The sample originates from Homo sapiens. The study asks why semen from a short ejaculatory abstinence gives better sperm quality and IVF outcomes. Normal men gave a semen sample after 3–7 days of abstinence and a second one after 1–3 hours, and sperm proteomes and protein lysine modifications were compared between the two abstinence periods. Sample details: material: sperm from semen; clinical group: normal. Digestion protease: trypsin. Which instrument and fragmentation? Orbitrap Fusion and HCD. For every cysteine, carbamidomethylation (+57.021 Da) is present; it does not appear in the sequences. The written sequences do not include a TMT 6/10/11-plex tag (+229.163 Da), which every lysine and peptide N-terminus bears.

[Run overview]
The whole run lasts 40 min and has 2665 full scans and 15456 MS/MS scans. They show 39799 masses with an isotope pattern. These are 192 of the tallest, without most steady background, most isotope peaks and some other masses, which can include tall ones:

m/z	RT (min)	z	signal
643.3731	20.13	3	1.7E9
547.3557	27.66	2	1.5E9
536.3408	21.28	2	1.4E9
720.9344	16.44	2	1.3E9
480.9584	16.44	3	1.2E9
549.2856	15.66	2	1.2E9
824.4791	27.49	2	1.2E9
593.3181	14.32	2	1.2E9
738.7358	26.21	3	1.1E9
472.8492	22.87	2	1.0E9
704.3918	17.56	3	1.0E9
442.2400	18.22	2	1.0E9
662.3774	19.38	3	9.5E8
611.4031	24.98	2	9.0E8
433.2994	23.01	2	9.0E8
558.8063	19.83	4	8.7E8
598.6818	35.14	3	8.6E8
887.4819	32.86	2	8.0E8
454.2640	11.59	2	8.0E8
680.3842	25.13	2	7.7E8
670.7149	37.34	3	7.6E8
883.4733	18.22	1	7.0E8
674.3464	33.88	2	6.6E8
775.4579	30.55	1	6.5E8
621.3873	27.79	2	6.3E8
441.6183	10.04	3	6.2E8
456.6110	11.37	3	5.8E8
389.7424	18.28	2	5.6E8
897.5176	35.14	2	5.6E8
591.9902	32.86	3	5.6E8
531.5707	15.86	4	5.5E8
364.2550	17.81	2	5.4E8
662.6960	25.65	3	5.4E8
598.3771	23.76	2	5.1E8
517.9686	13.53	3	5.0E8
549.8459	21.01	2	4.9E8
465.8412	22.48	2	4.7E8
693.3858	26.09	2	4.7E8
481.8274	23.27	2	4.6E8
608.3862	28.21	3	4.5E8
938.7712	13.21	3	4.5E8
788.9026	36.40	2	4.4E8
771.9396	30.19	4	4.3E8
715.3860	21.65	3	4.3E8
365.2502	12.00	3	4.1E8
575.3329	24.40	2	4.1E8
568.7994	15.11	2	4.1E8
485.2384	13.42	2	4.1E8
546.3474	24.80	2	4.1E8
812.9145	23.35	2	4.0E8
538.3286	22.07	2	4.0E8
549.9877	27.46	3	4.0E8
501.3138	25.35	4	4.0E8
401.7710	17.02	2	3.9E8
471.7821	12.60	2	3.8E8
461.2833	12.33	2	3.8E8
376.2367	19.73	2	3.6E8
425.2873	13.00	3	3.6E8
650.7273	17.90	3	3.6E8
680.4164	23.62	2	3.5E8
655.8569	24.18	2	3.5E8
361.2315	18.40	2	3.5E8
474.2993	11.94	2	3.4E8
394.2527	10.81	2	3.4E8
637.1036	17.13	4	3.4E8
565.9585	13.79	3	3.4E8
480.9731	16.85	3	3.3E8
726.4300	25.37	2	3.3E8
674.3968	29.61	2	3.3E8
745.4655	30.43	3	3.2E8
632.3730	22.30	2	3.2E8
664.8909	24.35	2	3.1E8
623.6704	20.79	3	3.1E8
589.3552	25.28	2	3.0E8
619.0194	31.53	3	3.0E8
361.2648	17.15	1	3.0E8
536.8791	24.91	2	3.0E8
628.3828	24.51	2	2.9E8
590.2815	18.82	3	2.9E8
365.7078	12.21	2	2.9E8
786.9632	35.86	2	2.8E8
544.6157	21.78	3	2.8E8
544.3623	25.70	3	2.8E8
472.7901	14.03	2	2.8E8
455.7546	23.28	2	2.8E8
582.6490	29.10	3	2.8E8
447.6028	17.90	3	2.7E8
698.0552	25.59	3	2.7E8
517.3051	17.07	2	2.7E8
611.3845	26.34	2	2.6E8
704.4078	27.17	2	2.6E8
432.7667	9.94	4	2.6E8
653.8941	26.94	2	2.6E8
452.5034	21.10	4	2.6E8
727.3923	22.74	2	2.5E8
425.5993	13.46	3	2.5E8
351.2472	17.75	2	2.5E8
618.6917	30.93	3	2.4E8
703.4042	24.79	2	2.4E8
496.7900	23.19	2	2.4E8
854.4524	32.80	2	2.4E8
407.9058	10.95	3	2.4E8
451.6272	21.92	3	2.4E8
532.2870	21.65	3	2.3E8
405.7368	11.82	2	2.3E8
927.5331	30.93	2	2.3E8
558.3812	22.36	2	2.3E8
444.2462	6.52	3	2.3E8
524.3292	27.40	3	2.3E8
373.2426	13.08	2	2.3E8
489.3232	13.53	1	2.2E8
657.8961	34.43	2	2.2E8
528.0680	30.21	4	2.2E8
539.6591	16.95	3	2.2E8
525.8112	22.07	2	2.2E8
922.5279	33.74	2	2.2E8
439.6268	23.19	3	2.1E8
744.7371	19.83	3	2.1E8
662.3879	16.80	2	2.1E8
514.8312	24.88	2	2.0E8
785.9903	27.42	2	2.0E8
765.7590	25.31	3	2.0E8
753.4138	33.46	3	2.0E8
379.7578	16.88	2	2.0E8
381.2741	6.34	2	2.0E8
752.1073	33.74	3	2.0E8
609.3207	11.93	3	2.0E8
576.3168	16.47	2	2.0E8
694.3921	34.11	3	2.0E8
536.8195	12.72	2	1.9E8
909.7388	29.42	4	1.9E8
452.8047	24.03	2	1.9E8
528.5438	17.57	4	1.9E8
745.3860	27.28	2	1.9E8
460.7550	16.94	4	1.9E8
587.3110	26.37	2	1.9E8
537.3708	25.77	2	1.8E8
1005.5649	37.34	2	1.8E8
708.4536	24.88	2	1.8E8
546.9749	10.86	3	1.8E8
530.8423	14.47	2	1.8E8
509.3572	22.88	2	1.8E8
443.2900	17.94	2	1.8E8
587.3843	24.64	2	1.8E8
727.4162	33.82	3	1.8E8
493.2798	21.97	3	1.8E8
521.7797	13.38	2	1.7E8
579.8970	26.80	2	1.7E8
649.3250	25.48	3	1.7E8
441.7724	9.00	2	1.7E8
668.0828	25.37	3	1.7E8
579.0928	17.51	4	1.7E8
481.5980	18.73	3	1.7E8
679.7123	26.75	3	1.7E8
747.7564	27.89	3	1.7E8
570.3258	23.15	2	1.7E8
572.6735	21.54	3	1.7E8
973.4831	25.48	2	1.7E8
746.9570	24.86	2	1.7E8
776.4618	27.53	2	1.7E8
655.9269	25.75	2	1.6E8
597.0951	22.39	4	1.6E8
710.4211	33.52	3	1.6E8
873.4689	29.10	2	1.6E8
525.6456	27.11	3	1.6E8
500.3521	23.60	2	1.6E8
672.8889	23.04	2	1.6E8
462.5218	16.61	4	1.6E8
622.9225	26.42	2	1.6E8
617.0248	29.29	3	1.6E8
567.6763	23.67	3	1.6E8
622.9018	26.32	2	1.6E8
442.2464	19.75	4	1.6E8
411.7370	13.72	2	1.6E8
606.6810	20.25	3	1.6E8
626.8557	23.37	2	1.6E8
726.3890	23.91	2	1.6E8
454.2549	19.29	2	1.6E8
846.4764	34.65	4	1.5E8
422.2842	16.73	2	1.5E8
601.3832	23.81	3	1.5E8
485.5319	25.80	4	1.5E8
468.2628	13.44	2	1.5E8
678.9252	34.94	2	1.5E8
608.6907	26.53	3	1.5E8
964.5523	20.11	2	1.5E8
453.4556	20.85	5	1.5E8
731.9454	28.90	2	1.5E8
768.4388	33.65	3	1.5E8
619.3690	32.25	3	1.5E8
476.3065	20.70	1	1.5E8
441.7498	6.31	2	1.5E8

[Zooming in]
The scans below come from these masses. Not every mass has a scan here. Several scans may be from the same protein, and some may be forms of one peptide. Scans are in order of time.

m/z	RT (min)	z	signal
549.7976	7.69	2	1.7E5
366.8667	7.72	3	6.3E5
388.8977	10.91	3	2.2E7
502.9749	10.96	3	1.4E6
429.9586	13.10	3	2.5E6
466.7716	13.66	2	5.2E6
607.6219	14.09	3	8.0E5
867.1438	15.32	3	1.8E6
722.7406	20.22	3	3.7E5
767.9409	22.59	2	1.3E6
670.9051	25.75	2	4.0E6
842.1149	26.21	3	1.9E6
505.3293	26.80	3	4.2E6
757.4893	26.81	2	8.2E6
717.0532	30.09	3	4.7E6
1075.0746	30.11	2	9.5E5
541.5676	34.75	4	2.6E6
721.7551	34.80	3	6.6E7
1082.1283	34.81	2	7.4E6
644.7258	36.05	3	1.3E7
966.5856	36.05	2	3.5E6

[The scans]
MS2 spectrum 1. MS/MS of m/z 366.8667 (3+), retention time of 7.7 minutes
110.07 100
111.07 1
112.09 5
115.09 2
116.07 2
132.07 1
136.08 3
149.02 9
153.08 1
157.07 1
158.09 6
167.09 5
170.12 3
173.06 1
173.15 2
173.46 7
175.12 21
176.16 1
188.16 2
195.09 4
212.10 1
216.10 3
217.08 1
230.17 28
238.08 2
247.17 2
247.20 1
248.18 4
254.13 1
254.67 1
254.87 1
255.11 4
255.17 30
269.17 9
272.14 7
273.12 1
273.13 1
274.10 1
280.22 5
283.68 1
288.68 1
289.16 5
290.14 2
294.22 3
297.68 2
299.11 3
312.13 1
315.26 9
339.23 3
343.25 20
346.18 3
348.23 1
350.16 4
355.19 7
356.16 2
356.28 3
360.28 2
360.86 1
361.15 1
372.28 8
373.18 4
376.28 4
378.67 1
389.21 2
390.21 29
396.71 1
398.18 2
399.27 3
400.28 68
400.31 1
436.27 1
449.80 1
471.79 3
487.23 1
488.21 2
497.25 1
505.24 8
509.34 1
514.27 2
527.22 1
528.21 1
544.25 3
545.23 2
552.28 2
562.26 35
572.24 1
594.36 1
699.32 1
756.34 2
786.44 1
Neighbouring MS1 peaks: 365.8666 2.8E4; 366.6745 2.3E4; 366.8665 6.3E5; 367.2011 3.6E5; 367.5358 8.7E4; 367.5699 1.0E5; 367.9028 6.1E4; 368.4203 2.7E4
Best match: LGHGDTNR
Confidence in the match: 0.99
From: Probable E3 ubiquitin-protein ligase HERC1 (HERC1, Q15751)
Peaks accounted for: imm(H) = 110.07, imm(R-NH3) = 112.09, y1-NH3 = 158.09, GH-CO internal = 167.09, GD internal = 173.06, y1 = 175.12, GH internal = 195.09, TN internal = 216.10, DT internal = 217.08, intact tag = 230.17, b3++ = 269.17, y2-NH3 = 272.14, y5-NH3++ = 273.12, GDT internal = 274.10, b4-H2O++ = 288.68, y2 = 289.16, b4++ = 297.68, a1 = 315.26, b1 = 343.25, y6++ = 350.16, b5++ = 355.19, precursor-H2O+++ = 360.86, a2 = 372.28, y3-NH3 = 373.18, y7++ = 378.67, y3 = 390.21, b6-H2O++ = 396.71, b2 = 400.28, y4-H2O = 487.23, y4-NH3 = 488.21, y4 = 505.24, a3 = 509.34, y5-H2O = 544.25, y5-NH3 = 545.23, y5 = 562.26, b4 = 594.36, y6 = 699.32, y7 = 756.34

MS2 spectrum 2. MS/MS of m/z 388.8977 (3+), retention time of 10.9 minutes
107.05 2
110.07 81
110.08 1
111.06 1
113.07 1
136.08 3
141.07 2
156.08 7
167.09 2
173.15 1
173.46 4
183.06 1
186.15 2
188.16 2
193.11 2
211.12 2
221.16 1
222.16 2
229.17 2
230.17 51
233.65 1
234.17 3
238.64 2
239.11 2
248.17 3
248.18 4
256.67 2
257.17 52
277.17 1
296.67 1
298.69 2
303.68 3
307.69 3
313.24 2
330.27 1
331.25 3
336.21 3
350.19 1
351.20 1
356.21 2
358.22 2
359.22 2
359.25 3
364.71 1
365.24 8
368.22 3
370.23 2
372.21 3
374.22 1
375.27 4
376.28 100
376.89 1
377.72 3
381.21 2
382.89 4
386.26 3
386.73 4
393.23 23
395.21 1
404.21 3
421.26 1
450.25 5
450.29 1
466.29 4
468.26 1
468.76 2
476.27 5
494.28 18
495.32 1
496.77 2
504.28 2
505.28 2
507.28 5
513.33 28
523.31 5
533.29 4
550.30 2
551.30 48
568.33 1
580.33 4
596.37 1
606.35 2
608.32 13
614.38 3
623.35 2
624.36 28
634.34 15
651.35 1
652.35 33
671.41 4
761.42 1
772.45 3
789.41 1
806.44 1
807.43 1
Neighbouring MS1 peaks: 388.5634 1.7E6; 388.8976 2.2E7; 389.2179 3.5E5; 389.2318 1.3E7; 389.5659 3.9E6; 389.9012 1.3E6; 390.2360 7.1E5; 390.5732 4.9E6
Best match: ELAAGYRR
Confidence in the match: 0.25
From: Carboxypeptidase D (CPD, O75976), if the peptide is right
Peaks accounted for: imm(Y) = 136.08, b1 = 359.22, precursor-H2O+++ = 382.89, y3 = 494.28, y4 = 551.30, b4-H2O = 596.37, b4 = 614.38, b5 = 671.41

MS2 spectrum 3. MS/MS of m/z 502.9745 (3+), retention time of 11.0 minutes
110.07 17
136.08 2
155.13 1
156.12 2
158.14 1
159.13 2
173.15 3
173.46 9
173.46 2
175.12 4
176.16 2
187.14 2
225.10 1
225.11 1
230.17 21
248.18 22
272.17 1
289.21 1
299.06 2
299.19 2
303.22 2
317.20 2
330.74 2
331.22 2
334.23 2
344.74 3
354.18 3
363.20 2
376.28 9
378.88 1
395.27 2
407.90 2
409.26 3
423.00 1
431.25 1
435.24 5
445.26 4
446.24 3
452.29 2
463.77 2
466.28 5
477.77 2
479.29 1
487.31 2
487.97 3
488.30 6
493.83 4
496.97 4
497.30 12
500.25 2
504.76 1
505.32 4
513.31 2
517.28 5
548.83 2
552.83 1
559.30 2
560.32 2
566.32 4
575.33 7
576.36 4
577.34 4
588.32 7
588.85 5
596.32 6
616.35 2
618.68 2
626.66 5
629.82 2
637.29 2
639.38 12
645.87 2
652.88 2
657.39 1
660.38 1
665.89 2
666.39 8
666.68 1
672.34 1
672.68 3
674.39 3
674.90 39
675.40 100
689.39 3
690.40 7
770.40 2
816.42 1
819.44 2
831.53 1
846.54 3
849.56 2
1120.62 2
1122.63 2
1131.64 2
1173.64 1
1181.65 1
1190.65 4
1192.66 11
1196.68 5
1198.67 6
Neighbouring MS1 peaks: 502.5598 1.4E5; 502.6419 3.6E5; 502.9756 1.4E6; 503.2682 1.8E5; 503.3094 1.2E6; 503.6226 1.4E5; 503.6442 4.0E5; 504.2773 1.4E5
Best match: TKENAEK
Confidence in the match: 0.90
From: Ketimine reductase mu-crystallin (CRYM, Q14894)
Peaks accounted for: intact tag = 230.17, a1 = 303.22, b1 = 331.22, b2++ = 344.74, y1 = 376.28, b3++ = 409.26, b4++ = 466.28, y2-H2O = 487.31, precursor-H2O+++ = 496.97, precursor-NH3+++ = 497.30, y2 = 505.32, b6++ = 566.32, y3 = 576.36, y6++ = 588.85, y4 = 690.40, y5 = 819.44, b6 = 1131.64

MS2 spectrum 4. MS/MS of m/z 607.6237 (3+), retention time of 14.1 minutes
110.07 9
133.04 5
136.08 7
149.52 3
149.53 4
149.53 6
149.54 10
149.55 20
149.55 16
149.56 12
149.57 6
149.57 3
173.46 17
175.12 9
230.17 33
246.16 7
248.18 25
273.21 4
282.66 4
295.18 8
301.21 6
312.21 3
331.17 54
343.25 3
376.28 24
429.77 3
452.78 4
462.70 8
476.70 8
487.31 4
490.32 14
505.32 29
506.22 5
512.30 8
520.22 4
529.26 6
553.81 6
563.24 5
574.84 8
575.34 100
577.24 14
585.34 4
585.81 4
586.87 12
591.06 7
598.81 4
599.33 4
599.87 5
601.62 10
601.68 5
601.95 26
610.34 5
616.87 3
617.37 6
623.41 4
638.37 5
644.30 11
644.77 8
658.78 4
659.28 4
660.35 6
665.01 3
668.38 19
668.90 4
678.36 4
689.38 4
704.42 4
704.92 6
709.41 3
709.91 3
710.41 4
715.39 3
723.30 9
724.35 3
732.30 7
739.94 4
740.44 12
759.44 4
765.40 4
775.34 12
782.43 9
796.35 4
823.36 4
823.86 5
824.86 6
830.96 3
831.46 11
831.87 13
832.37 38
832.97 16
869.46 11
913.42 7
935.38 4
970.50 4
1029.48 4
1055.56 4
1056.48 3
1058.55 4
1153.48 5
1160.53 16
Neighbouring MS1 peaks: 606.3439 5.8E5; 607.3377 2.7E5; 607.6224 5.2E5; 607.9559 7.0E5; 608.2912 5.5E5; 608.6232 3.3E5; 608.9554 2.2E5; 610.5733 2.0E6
Best match: RCDMCSNYEK
Confidence in the match: 0.99
From: Rab GTPase-binding effector protein 1 (RABEP1, Q15276)
Peaks accounted for: imm(C(cam)) = 133.04, imm(Y) = 136.08, intact tag = 230.17, b3++ = 331.17, y1 = 376.28, b5++ = 476.70, y2-H2O = 487.31, y2 = 505.32, b6++ = 520.22, b7++ = 577.24, precursor-H2O+++ = 601.62, precursor-NH3+++ = 601.95, b3-NH3 = 644.30, b8++ = 658.78, b8++ M+1 = 659.28, y3 = 668.38, b9++ = 723.30, y4-NH3 = 765.40, b4-NH3 = 775.34, y4 = 782.43, y5 = 869.46, b5-NH3 = 935.38, y6 = 1029.48, b7 = 1153.48, y7 = 1160.53

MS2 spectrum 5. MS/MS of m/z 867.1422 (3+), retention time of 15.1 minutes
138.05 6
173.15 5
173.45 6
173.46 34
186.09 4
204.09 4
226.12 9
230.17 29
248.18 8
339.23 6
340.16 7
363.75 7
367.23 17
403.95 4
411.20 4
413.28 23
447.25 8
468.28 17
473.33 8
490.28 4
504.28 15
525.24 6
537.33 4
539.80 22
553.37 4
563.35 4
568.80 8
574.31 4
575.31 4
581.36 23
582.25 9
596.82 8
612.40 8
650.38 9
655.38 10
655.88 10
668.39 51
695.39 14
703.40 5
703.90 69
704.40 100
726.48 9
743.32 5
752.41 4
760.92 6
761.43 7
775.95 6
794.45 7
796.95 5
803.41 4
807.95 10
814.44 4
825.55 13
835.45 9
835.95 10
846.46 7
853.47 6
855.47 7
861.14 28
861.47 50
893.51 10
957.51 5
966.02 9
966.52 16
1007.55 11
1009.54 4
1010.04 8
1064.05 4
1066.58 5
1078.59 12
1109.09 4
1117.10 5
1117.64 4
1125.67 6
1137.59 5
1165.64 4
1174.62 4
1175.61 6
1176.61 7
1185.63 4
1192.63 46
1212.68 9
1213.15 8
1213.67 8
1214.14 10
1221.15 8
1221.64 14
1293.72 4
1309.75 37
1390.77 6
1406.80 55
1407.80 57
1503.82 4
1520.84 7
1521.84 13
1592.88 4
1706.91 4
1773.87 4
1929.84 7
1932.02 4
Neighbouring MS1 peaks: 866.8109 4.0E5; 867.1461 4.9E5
Best match: HTLSPQNANPPSGQDVPRPK at M+1
Confidence in the match: 0.90
From: Isoform 3 of Calcium-binding tyrosine phosphorylation-regulated protein (CABYR, O75952-3)
Peaks accounted for: NA internal = 186.09, PQ internal = 226.12, intact tag = 230.17, a1 = 339.23, PQN internal = 340.16, y4++ = 363.75, b1 = 367.23, PQNA internal = 411.20, y5++ = 413.28, b6++ = 447.25, b2 = 468.28, y2 = 473.33, b7++ = 504.28, PQNAN internal = 525.24, b8++ = 539.80, b3-H2O = 563.35, b3 = 581.36, PPSGQD internal = 582.25, b9++ = 596.82, y3-NH3 = 612.40, b4-H2O = 650.38, y10++ = 655.38, y10++ M+1 = 655.88, b4 = 668.39, y11-NH3++ = 695.39, y11++ = 703.90, y11++ M+1 = 704.40, y4 = 726.48, y12-NH3++ = 752.41, y12++ = 760.92, y12++ M+1 = 761.43, y5 = 825.55, precursor-NH3+++ = 861.14, precursor-NH3+++ M+1 = 861.47, b6 = 893.51, y16-NH3++ = 957.51, y16++ = 966.02, y16++ M+1 = 966.52, b7 = 1007.55, y17++ = 1009.54, y17++ M+1 = 1010.04, b8 = 1078.59, y8 = 1125.67, b9-H2O = 1174.62, b9-NH3 = 1175.61, b9-NH3 M+1 = 1176.61, b9 = 1192.63, y9 = 1212.68, y10 = 1309.75, y11 = 1406.80, y11 M+1 = 1407.80, y12-NH3 = 1503.82, y12 = 1520.84, y12 M+1 = 1521.84, b15 = 1773.87

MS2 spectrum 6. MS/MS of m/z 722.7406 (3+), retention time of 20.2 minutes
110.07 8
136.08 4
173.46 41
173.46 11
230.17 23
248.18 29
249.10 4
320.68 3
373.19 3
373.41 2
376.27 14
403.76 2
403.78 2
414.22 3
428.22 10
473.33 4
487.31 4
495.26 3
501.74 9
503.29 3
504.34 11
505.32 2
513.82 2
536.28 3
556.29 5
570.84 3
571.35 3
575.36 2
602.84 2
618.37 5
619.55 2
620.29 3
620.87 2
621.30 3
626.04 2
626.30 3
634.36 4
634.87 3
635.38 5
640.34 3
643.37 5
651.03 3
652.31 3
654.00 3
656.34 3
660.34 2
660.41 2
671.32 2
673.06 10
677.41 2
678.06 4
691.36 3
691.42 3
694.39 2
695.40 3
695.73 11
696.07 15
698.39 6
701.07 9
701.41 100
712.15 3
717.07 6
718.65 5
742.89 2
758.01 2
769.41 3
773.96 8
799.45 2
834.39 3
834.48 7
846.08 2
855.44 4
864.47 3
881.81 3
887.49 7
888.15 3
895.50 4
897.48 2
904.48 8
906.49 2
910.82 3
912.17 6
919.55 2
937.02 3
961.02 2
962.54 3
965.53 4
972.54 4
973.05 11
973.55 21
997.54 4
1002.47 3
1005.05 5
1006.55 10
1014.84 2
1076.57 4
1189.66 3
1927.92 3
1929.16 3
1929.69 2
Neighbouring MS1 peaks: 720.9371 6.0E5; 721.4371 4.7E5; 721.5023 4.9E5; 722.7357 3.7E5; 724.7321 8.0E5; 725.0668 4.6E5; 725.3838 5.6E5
Best match: M(+15.99)QDKLNQLSEEK
Confidence in the match: 0.90
From: Coiled-coil domain-containing protein 40 (CCDC40, Q4G0X9)
Peaks accounted for: intact tag = 230.17, y1 = 376.27, y2-H2O = 487.31, y2 = 505.32, b3-CH4SO = 556.29, b6++ = 602.84, b3 = 620.29, y3 = 634.36, precursor-CH4SO+++ = 701.41, precursor-NH3+++ = 717.07, y9++ = 773.96, y5 = 834.48, y11++ = 895.50, y6 = 962.54, y7 = 1076.57, y8 = 1189.66

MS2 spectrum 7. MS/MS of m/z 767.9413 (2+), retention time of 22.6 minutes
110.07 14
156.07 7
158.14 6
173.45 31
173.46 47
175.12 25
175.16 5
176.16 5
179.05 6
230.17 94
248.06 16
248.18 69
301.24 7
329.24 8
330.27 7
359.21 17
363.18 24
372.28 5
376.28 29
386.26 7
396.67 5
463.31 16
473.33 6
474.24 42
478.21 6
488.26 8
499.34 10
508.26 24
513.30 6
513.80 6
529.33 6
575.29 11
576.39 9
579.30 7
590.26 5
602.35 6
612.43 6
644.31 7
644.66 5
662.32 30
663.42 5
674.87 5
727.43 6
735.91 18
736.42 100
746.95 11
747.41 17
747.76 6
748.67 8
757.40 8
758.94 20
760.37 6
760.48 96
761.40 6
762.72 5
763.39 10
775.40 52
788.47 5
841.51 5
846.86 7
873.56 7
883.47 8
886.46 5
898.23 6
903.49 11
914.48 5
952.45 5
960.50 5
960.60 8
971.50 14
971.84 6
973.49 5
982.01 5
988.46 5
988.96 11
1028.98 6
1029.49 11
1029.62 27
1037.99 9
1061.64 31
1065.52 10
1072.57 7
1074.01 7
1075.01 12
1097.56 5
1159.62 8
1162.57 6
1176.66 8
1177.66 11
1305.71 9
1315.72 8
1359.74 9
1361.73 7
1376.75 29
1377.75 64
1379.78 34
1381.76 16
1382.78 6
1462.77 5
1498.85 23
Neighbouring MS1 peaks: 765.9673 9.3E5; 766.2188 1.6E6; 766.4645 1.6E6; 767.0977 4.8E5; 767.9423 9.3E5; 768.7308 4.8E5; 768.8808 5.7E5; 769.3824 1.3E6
Best match: EDTSLPSLSK
Confidence in the match: 0.99
From: Rho GTPase-activating protein 35 (ARHGAP35, Q9NRY4)
Peaks accounted for: intact tag = 230.17, b1 = 359.21, y1 = 376.28, y2 = 463.31, b2 = 474.24, b3 = 575.29, y3 = 576.39, b4-H2O = 644.31, b4 = 662.32, a5 = 747.41, b5-H2O = 757.40, precursor-H2O++ = 758.94, y5 = 760.48, b5 = 775.40, y6 = 873.56, y7 = 960.60, y8 = 1061.64, b8 = 1072.57, y9 = 1176.66, y9 M+1 = 1177.66

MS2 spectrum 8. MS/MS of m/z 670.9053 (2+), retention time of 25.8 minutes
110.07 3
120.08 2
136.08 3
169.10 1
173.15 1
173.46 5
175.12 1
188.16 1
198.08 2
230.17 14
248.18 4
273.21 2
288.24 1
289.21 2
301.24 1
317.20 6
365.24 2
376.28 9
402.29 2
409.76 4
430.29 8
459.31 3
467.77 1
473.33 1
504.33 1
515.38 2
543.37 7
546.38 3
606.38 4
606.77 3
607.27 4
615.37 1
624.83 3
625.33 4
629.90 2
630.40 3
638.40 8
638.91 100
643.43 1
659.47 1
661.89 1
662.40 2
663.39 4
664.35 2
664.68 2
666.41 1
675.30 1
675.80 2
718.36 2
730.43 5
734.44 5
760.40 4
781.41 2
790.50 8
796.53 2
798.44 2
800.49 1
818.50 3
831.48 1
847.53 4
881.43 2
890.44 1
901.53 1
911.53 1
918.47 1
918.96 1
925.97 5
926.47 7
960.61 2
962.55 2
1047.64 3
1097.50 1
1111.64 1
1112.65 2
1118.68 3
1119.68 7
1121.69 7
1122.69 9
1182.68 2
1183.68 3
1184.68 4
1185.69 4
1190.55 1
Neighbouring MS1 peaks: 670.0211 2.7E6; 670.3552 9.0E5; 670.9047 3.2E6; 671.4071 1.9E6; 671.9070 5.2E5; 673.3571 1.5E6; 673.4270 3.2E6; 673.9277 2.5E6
Best match: SLIQFM(+15.99)K
Confidence in the match: 0.90
From: Carboxypeptidase D (CPD, O75976)
Peaks accounted for: imm(F) = 120.08, intact tag = 230.17, a1 = 289.21, b1 = 317.20, y1 = 376.28, a2 = 402.29, b2 = 430.29, y2-CH4SO = 459.31, a3 = 515.38, b3 = 543.37, y3-CH4SO = 606.38, precursor-CH4SO++ = 638.91, precursor-H2O++ = 661.89, precursor-H2O++ M+1 = 662.40, y4-CH4SO = 734.44, y4-NH3 = 781.41, a5 = 790.50, y4 = 798.44, b5-H2O = 800.49, b5 = 818.50, y5-CH4SO = 847.53, b6-CH4SO = 901.53, y5 = 911.53, y6-CH4SO = 960.61

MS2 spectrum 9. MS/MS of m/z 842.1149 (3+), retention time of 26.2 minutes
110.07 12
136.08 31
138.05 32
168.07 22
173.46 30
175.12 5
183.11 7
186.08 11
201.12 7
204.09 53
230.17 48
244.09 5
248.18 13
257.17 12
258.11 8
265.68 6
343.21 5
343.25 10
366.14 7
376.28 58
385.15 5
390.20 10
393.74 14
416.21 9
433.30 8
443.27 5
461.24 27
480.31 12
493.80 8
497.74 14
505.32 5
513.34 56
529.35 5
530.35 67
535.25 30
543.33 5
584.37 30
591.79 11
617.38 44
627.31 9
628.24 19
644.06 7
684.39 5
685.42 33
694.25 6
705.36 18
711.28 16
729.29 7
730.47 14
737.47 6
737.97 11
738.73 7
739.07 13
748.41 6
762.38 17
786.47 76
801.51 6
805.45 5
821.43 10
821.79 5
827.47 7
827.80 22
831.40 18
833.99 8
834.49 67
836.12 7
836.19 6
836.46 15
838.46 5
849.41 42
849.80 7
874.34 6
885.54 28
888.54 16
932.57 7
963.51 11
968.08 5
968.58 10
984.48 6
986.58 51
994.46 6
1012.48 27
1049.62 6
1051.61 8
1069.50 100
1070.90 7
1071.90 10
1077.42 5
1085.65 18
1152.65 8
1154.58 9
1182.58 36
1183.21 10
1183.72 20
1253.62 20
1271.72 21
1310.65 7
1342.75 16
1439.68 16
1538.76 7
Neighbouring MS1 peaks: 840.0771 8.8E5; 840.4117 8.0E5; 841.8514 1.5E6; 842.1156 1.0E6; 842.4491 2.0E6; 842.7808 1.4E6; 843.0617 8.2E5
Best match: CAPFGSYGIAGEVTVTTAHK
Confidence in the match: 0.99
From: Isoform 3 of Calcium-binding tyrosine phosphorylation-regulated protein (CABYR, O75952-3) (or a close relative)
Peaks accounted for: imm(H) = 110.07, imm(Y) = 136.08, VT-H2O internal = 183.11, VT internal = 201.12, intact tag = 230.17, y2++ = 257.17, AGE internal = 258.11, y4++ = 343.21, y1 = 376.28, b1 = 390.20, y5++ = 393.74, y6++ = 443.27, b2 = 461.24, y7++ = 493.80, y2 = 513.34, y8++ = 543.33, y3 = 584.37, y4 = 685.42, b4 = 705.36, b5 = 762.38, y5 = 786.47, b6-H2O = 831.40, y14++ = 838.46, b6 = 849.41, y6 = 885.54, a7 = 984.48, y7 = 986.58, b7-H2O = 994.46, b7 = 1012.48, b8 = 1069.50, y8 = 1085.65, a9 = 1154.58, b9 = 1182.58, b10 = 1253.62, y10 = 1271.72, b11 = 1310.65, y11 = 1342.75, b12 = 1439.68, b13 = 1538.76

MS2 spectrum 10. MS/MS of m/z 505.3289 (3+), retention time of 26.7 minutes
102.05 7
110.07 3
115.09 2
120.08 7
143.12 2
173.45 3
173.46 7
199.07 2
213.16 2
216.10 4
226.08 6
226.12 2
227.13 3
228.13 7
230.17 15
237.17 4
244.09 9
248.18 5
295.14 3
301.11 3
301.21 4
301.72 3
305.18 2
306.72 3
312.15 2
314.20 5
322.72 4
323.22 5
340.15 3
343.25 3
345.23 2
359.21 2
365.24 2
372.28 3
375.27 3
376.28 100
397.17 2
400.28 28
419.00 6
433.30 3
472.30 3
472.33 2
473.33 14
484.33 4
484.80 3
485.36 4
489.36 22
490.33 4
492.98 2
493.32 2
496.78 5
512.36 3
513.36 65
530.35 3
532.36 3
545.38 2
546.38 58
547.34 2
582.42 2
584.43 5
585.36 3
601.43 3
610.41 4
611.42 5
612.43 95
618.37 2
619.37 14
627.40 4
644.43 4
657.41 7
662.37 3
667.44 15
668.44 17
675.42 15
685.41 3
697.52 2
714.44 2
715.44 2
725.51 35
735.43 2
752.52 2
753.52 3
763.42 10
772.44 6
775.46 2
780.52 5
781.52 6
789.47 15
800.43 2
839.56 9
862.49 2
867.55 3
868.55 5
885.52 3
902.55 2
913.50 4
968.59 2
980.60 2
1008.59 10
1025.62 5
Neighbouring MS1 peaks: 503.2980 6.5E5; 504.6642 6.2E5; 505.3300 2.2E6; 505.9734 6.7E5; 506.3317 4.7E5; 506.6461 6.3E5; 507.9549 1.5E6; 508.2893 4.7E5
Best match: AVIVLNEGIK
Confidence in the match: 0.99
From: Carboxypeptidase D (CPD, O75976)
Peaks accounted for: imm(E) = 102.05, VI internal = 213.16, NE-CO internal = 216.10, NE-H2O internal = 226.08, LN internal = 228.13, intact tag = 230.17, NE internal = 244.09, NEG internal = 301.11, b1 = 301.21, a2 = 372.28, y1 = 376.28, b2 = 400.28, a3 = 485.36, y2 = 489.36, b3 = 513.36, y3 = 546.38, a4 = 584.43, b4 = 612.43, y4-H2O = 657.41, y4 = 675.42, a5 = 697.52, b5 = 725.51, y5-NH3 = 772.44, y5 = 789.47, b6 = 839.56, y6-NH3 = 885.52, y6 = 902.55, b7 = 968.59, b8-NH3 = 1008.59, b8 = 1025.62

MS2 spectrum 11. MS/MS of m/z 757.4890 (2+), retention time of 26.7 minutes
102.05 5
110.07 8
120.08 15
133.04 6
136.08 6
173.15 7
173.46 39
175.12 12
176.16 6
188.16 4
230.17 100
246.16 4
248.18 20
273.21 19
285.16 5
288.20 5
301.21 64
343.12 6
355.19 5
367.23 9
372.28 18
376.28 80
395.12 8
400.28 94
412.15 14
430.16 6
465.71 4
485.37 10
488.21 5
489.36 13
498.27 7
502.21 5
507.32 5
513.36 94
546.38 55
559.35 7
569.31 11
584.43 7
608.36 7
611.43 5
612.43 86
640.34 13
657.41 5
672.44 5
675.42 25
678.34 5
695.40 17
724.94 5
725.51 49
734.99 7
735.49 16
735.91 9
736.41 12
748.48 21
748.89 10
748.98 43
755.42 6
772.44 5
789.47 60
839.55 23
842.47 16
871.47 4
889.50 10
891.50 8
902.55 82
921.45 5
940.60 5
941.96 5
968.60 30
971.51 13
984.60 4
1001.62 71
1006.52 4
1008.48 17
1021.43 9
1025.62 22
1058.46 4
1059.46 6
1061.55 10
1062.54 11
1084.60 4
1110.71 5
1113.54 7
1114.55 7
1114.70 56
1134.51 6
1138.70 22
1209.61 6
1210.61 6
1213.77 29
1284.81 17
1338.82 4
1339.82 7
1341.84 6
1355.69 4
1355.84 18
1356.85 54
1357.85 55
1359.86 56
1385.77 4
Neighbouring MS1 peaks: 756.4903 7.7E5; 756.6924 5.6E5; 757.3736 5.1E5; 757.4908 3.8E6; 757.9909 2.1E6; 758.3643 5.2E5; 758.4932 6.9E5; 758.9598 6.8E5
The same neutral mass as scan 10, at another charge and at about the same time. The peaks in common include scan 10's b7, b8, y1, y2, y3, y4, y5 and y6.
Best match: AVIVLNEGIK
Confidence in the match: 0.99
From: Carboxypeptidase D (CPD, O75976)
Peaks accounted for: imm(E) = 102.05, intact tag = 230.17, a1 = 273.21, b1 = 301.21, a2 = 372.28, y1 = 376.28, b2 = 400.28, a3 = 485.37, y2 = 489.36, b3 = 513.36, y3 = 546.38, a4 = 584.43, b4 = 612.43, y4-H2O = 657.41, y4 = 675.42, b5 = 725.51, precursor-H2O++ = 748.48, precursor-NH3++ = 748.98, y5-NH3 = 772.44, y5 = 789.47, b6 = 839.55, y6 = 902.55, a7 = 940.60, b7 = 968.60, y7-NH3 = 984.60, y7 = 1001.62, b8 = 1025.62, a9 = 1110.71, y8 = 1114.70, b9 = 1138.70, y9 = 1213.77

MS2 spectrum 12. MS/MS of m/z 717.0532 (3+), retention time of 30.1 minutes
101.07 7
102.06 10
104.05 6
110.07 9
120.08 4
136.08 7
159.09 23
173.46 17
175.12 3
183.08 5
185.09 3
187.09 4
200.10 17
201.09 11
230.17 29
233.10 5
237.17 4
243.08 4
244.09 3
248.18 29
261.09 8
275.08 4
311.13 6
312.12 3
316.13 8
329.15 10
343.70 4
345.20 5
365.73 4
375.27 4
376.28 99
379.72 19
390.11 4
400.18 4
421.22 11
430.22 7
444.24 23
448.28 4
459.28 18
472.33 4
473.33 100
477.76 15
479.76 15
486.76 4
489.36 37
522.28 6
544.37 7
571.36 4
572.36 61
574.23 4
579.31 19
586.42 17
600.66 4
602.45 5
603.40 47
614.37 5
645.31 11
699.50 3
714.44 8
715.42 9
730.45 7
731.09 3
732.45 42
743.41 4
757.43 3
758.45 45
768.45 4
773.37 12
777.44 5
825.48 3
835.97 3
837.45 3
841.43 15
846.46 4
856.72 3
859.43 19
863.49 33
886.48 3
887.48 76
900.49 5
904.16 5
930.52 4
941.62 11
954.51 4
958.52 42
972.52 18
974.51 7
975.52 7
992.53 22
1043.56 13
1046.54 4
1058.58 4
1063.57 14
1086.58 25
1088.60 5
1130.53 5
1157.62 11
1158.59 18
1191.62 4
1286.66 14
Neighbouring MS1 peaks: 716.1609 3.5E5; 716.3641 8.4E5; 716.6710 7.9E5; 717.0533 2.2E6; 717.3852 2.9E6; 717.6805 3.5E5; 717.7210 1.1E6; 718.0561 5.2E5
Best match: TQLWEAQAEMENIK
Confidence in the match: 0.99
From: Rab GTPase-binding effector protein 1 (RABEP1, Q15276)
Peaks accounted for: imm(Q) = 101.07, imm(E) = 102.06, imm(M) = 104.05, imm(W) = 159.09, EA-H2O internal = 183.08, AQ internal = 200.10, EA internal = 201.09, intact tag = 230.17, EM-CO internal = 233.10, EM-H2O internal = 243.08, EN internal = 244.09, EM internal = 261.09, EAQ-H2O internal = 311.13, WE internal = 316.13, EAQ internal = 329.15, y1 = 376.28, EAQA internal = 400.18, b2 = 459.28, y2 = 489.36, a3 = 544.37, b3 = 572.36, y3 = 603.40, y4-H2O = 714.44, y4-NH3 = 715.42, a4 = 730.45, y4 = 732.45, b4 = 758.45, y5-NH3 = 846.46, y5 = 863.49, b5 = 887.48, a6 = 930.52, b6 = 958.52, y6-H2O = 974.51, y6-H2O M+1 = 975.52, y6 = 992.53, y7-NH3 = 1046.54, a7 = 1058.58, y7 = 1063.57, b7 = 1086.58, b8 = 1157.62, y8 = 1191.62, b9 = 1286.66

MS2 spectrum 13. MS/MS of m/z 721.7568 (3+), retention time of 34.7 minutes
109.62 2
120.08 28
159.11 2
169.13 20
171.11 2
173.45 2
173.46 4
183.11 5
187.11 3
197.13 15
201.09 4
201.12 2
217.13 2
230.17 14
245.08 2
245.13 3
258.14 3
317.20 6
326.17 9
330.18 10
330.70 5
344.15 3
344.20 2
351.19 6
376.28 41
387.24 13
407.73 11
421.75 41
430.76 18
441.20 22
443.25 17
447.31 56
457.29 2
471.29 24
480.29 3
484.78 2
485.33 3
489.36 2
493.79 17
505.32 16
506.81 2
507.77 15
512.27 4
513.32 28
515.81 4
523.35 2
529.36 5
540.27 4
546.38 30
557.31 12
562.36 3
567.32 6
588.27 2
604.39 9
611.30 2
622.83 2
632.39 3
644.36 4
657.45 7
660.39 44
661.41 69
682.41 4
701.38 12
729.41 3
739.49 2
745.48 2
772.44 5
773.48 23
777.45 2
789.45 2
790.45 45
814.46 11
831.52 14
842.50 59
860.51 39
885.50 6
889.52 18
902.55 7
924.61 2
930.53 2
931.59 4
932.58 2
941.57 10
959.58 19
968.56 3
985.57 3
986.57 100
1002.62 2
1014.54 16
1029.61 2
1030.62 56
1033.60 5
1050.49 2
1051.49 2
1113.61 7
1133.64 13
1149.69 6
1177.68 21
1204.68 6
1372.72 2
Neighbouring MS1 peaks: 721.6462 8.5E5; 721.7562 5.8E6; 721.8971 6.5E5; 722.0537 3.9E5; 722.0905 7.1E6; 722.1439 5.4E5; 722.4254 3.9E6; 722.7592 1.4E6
Best match: SPVFLSVAFPVEDVAK
Confidence in the match: 0.99
From: Isoform 3 of Calcium-binding tyrosine phosphorylation-regulated protein (CABYR, O75952-3)
Peaks accounted for: imm(F) = 120.08, SV-CO internal = 159.11, PV-CO internal = 169.13, VA internal = 171.11, LS-H2O internal = 183.11, SV internal = 187.11, PV internal = 197.13, LS internal = 201.12, FP-CO internal = 217.13, intact tag = 230.17, ED internal = 245.08, FP internal = 245.13, SVA internal = 258.14, b1 = 317.20, PVE internal = 326.17, VED internal = 344.15, PVF internal = 344.20, y1 = 376.28, PVED internal = 441.20, y2 = 447.31, y7-H2O++ = 484.78, a3 = 485.33, y7++ = 493.79, b3 = 513.32, y3-NH3 = 529.36, PVEDV internal = 540.27, y3 = 546.38, y8++ = 567.32, PVEDVA internal = 611.30, a4 = 632.39, b4 = 660.39, y4 = 661.41, a5 = 745.48, y5-H2O = 772.44, b5 = 773.48, y5 = 790.45, b6-H2O = 842.50, b6 = 860.51, y6 = 889.52, b7-H2O = 941.57, b7 = 959.58, y7-H2O = 968.56, y7 = 986.57, a8 = 1002.62, b8 = 1030.62, y8 = 1133.64, a9 = 1149.69, b9 = 1177.68, y9 = 1204.68

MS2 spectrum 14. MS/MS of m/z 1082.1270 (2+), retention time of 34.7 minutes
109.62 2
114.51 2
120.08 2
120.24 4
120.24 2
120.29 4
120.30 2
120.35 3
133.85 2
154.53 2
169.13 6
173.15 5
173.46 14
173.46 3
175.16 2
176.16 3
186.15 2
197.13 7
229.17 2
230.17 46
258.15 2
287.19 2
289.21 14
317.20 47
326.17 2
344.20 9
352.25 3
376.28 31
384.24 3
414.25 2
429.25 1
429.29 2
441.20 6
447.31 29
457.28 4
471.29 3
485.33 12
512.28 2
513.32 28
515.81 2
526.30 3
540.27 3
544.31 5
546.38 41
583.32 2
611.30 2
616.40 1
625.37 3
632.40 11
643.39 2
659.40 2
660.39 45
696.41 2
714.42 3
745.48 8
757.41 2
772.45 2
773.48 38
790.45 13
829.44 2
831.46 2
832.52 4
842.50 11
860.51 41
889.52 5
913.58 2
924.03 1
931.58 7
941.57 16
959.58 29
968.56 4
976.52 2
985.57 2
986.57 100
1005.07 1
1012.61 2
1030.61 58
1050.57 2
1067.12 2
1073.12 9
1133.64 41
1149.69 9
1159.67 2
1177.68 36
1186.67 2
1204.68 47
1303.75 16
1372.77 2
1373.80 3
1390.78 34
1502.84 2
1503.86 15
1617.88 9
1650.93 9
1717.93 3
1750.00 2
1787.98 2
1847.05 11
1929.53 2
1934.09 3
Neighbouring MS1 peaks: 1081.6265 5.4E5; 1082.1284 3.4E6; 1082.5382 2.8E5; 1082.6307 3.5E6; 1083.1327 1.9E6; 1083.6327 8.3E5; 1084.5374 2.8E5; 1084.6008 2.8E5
The same neutral mass as scan 13, at another charge and at about the same time. Shared peaks include that scan's y1, y2, y3, y5, y6, y7, y8 and y9.
Best match: SPVFLSVAFPVEDVAK
Confidence in the match: 0.99
From: Isoform 3 of Calcium-binding tyrosine phosphorylation-regulated protein (CABYR, O75952-3)
Peaks accounted for: imm(F) = 120.08, PV-CO internal = 169.13, PV internal = 197.13, intact tag = 230.17, SVA internal = 258.15, a1 = 289.21, b1 = 317.20, PVE internal = 326.17, PVF internal = 344.20, y1 = 376.28, b2 = 414.25, PVED internal = 441.20, y2 = 447.31, PVFL internal = 457.28, a3 = 485.33, b3 = 513.32, PVEDV internal = 540.27, PVFLS internal = 544.31, y3 = 546.38, PVEDVA internal = 611.30, a4 = 632.40, b4 = 660.39, a5 = 745.48, b5 = 773.48, y5 = 790.45, b6-H2O = 842.50, b6 = 860.51, y6 = 889.52, y15++ = 924.03, a7 = 931.58, b7-H2O = 941.57, b7 = 959.58, y7-H2O = 968.56, y7 = 986.57, b8-H2O = 1012.61, b8 = 1030.61, precursor-H2O++ = 1073.12, y8 = 1133.64, a9 = 1149.69, b9-H2O = 1159.67, b9 = 1177.68, y9-H2O = 1186.67, y9 = 1204.68, y10 = 1303.75, y11-H2O = 1372.77, b11 = 1373.80, y11 = 1390.78, b12 = 1502.84, y12 = 1503.86, b13 = 1617.88, y13 = 1650.93, y14 = 1750.00, b15 = 1787.98, y15 = 1847.05

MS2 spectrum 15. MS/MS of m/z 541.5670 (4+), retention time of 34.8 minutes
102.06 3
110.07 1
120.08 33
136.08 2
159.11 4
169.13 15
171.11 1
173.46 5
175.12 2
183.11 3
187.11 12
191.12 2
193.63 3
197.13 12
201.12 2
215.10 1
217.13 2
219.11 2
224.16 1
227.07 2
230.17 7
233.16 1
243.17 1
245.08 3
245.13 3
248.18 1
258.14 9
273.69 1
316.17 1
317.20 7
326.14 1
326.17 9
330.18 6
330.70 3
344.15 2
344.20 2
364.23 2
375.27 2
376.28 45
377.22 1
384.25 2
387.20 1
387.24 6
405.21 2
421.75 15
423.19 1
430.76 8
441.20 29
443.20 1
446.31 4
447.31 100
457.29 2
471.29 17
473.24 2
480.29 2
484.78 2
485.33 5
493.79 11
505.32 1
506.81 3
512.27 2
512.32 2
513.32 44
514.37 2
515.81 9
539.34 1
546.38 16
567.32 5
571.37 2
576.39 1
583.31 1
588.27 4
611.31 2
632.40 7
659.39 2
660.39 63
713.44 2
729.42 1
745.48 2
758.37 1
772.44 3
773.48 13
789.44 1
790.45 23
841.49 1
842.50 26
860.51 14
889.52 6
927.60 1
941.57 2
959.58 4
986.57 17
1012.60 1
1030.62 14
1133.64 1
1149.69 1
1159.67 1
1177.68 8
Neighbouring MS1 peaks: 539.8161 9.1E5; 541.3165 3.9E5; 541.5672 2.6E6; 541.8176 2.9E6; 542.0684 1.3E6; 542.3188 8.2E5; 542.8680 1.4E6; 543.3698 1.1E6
Same neutral mass as scan 14, at another charge and at about the same time. Recurring here: scan 14's b9, y1, y2, y3, y5, y6, y7 and y8.
Best match: SPVFLSVAFPVEDVAK
Confidence in the match: 0.99
From: Isoform 3 of Calcium-binding tyrosine phosphorylation-regulated protein (CABYR, O75952-3)
Peaks accounted for: imm(E) = 102.06, imm(F) = 120.08, SV-CO internal = 159.11, PV-CO internal = 169.13, VA internal = 171.11, LS-H2O internal = 183.11, SV internal = 187.11, AF-CO internal = 191.12, PV internal = 197.13, LS internal = 201.12, DV internal = 215.10, FP-CO internal = 217.13, AF internal = 219.11, y2++ = 224.16, ED-H2O internal = 227.07, intact tag = 230.17, ED internal = 245.08, FP internal = 245.13, SVA internal = 258.14, y3++ = 273.69, AFP internal = 316.17, b1 = 317.20, VED-H2O internal = 326.14, PVE internal = 326.17, VED internal = 344.15, PVF internal = 344.20, y1 = 376.28, SVAF internal = 405.21, PVED internal = 441.20, y2 = 447.31, FPVE internal = 473.24, y7-H2O++ = 484.78, a3 = 485.33, y7++ = 493.79, b3 = 513.32, y3 = 546.38, y8++ = 567.32, PVEDVA internal = 611.31, a4 = 632.40, b4 = 660.39, a5 = 745.48, y5-H2O = 772.44, b5 = 773.48, y5 = 790.45, b6-H2O = 842.50, b6 = 860.51, y6 = 889.52, b7-H2O = 941.57, b7 = 959.58, y7 = 986.57, b8-H2O = 1012.60, b8 = 1030.62, y8 = 1133.64, a9 = 1149.69, b9-H2O = 1159.67, b9 = 1177.68

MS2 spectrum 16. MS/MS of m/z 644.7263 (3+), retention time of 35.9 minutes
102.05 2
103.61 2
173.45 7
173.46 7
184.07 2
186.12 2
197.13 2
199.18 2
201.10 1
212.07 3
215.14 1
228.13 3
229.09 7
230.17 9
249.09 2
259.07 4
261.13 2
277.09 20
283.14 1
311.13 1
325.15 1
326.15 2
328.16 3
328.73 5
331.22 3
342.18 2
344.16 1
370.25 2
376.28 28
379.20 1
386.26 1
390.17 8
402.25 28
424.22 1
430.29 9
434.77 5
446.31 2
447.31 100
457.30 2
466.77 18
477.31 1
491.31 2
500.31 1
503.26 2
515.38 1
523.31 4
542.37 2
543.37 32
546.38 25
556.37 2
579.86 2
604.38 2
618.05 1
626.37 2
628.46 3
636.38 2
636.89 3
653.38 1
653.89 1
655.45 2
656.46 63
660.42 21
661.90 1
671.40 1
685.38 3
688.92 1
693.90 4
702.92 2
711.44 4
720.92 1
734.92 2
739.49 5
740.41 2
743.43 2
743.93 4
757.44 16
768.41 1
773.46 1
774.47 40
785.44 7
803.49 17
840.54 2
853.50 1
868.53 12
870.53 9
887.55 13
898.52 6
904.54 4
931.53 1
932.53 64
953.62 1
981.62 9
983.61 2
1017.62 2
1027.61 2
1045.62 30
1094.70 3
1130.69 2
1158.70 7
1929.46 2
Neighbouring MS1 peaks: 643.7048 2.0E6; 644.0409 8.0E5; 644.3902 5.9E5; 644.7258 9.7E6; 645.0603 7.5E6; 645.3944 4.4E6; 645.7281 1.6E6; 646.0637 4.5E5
Best match: TVLIM(+15.99)ELINNVAK
Confidence in the match: 0.99
From: ATP synthase F(1) complex subunit beta, mitochondrial (ATP5F1B, P06576)
Peaks accounted for: imm(E) = 102.05, NN-CO internal = 201.10, IN internal = 228.13, NN internal = 229.09, intact tag = 230.17, M(+15.99)E-CO internal = 249.09, M(+15.99)E-H2O internal = 259.07, IM(+15.99) internal = 261.13, M(+15.99)E internal = 277.09, NNV internal = 328.16, b1 = 331.22, INN internal = 342.18, y1 = 376.28, IM(+15.99)E internal = 390.17, b2 = 430.29, y2 = 447.31, LIM(+15.99)E internal = 503.26, a3 = 515.38, b3 = 543.37, y3 = 546.38, a4 = 628.46, b4 = 656.46, y4 = 660.42, b5-CH4SO = 739.49, y11-NH3++ = 743.43, y11-NH3++ M+1 = 743.93, y5-NH3 = 757.44, y5 = 774.47, b5 = 803.49, b6-CH4SO = 868.53, y6-NH3 = 870.53, y6 = 887.55, a6 = 904.54, b6 = 932.53, b7-CH4SO = 981.62, y7-NH3 = 983.61, a7 = 1017.62, b7-H2O = 1027.61, b7 = 1045.62, b8-CH4SO = 1094.70, b8 = 1158.70

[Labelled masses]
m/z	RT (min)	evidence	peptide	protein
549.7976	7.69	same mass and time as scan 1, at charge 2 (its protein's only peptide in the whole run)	LGHGDTNR	HERC1 (rests on one peptide)
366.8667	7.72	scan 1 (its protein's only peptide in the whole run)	LGHGDTNR	HERC1 (rests on one peptide)
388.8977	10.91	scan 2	ELAAGYRR (only a guess)	CPD, if the peptide is right
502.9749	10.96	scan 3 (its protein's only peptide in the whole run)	TKENAEK	CRYM (rests on one peptide)
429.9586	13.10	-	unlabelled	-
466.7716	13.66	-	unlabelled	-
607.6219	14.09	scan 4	RCDMCSNYEK	RABEP1
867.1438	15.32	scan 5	HTLSPQNANPPSGQDVPRPK at M+1	CABYR
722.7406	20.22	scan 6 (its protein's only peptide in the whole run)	M(+15.99)QDKLNQLSEEK	CCDC40 (rests on one peptide)
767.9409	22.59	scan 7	EDTSLPSLSK	ARHGAP35
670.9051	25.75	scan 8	SLIQFM(+15.99)K	CPD
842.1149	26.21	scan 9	CAPFGSYGIAGEVTVTTAHK	CABYR (or a close relative)
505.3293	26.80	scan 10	AVIVLNEGIK	CPD
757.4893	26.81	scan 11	AVIVLNEGIK	CPD
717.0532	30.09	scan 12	TQLWEAQAEMENIK	RABEP1
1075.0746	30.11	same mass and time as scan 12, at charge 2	TQLWEAQAEMENIK	RABEP1
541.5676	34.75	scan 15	SPVFLSVAFPVEDVAK	CABYR
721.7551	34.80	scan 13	SPVFLSVAFPVEDVAK	CABYR
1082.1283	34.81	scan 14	SPVFLSVAFPVEDVAK	CABYR
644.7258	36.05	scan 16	TVLIM(+15.99)ELINNVAK	ATP5F1B
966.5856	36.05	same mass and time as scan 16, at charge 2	TVLIM(+15.99)ELINNVAK	ATP5F1B

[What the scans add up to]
- Scans 4 and 12: 2 peptides of Rab GTPase-binding effector protein 1 (RABEP1, Q15276). These scans cover residues 76-89 and 532-541 of its 862 residues.
- Scans 5, 9, 13, 14 and 15: 3 peptides of Isoform 3 of Calcium-binding tyrosine phosphorylation-regulated protein (CABYR, O75952-3). These scans cover residues 308-343 and 352-371 of its 379 residues. 1 of the peptides could also come from a close relative.
- Scans 8, 10 and 11: 2 peptides of Carboxypeptidase D (CPD, O75976). These scans cover residues 784-790 and 1230-1239 of its 1380 residues. Scan 2 may belong here too.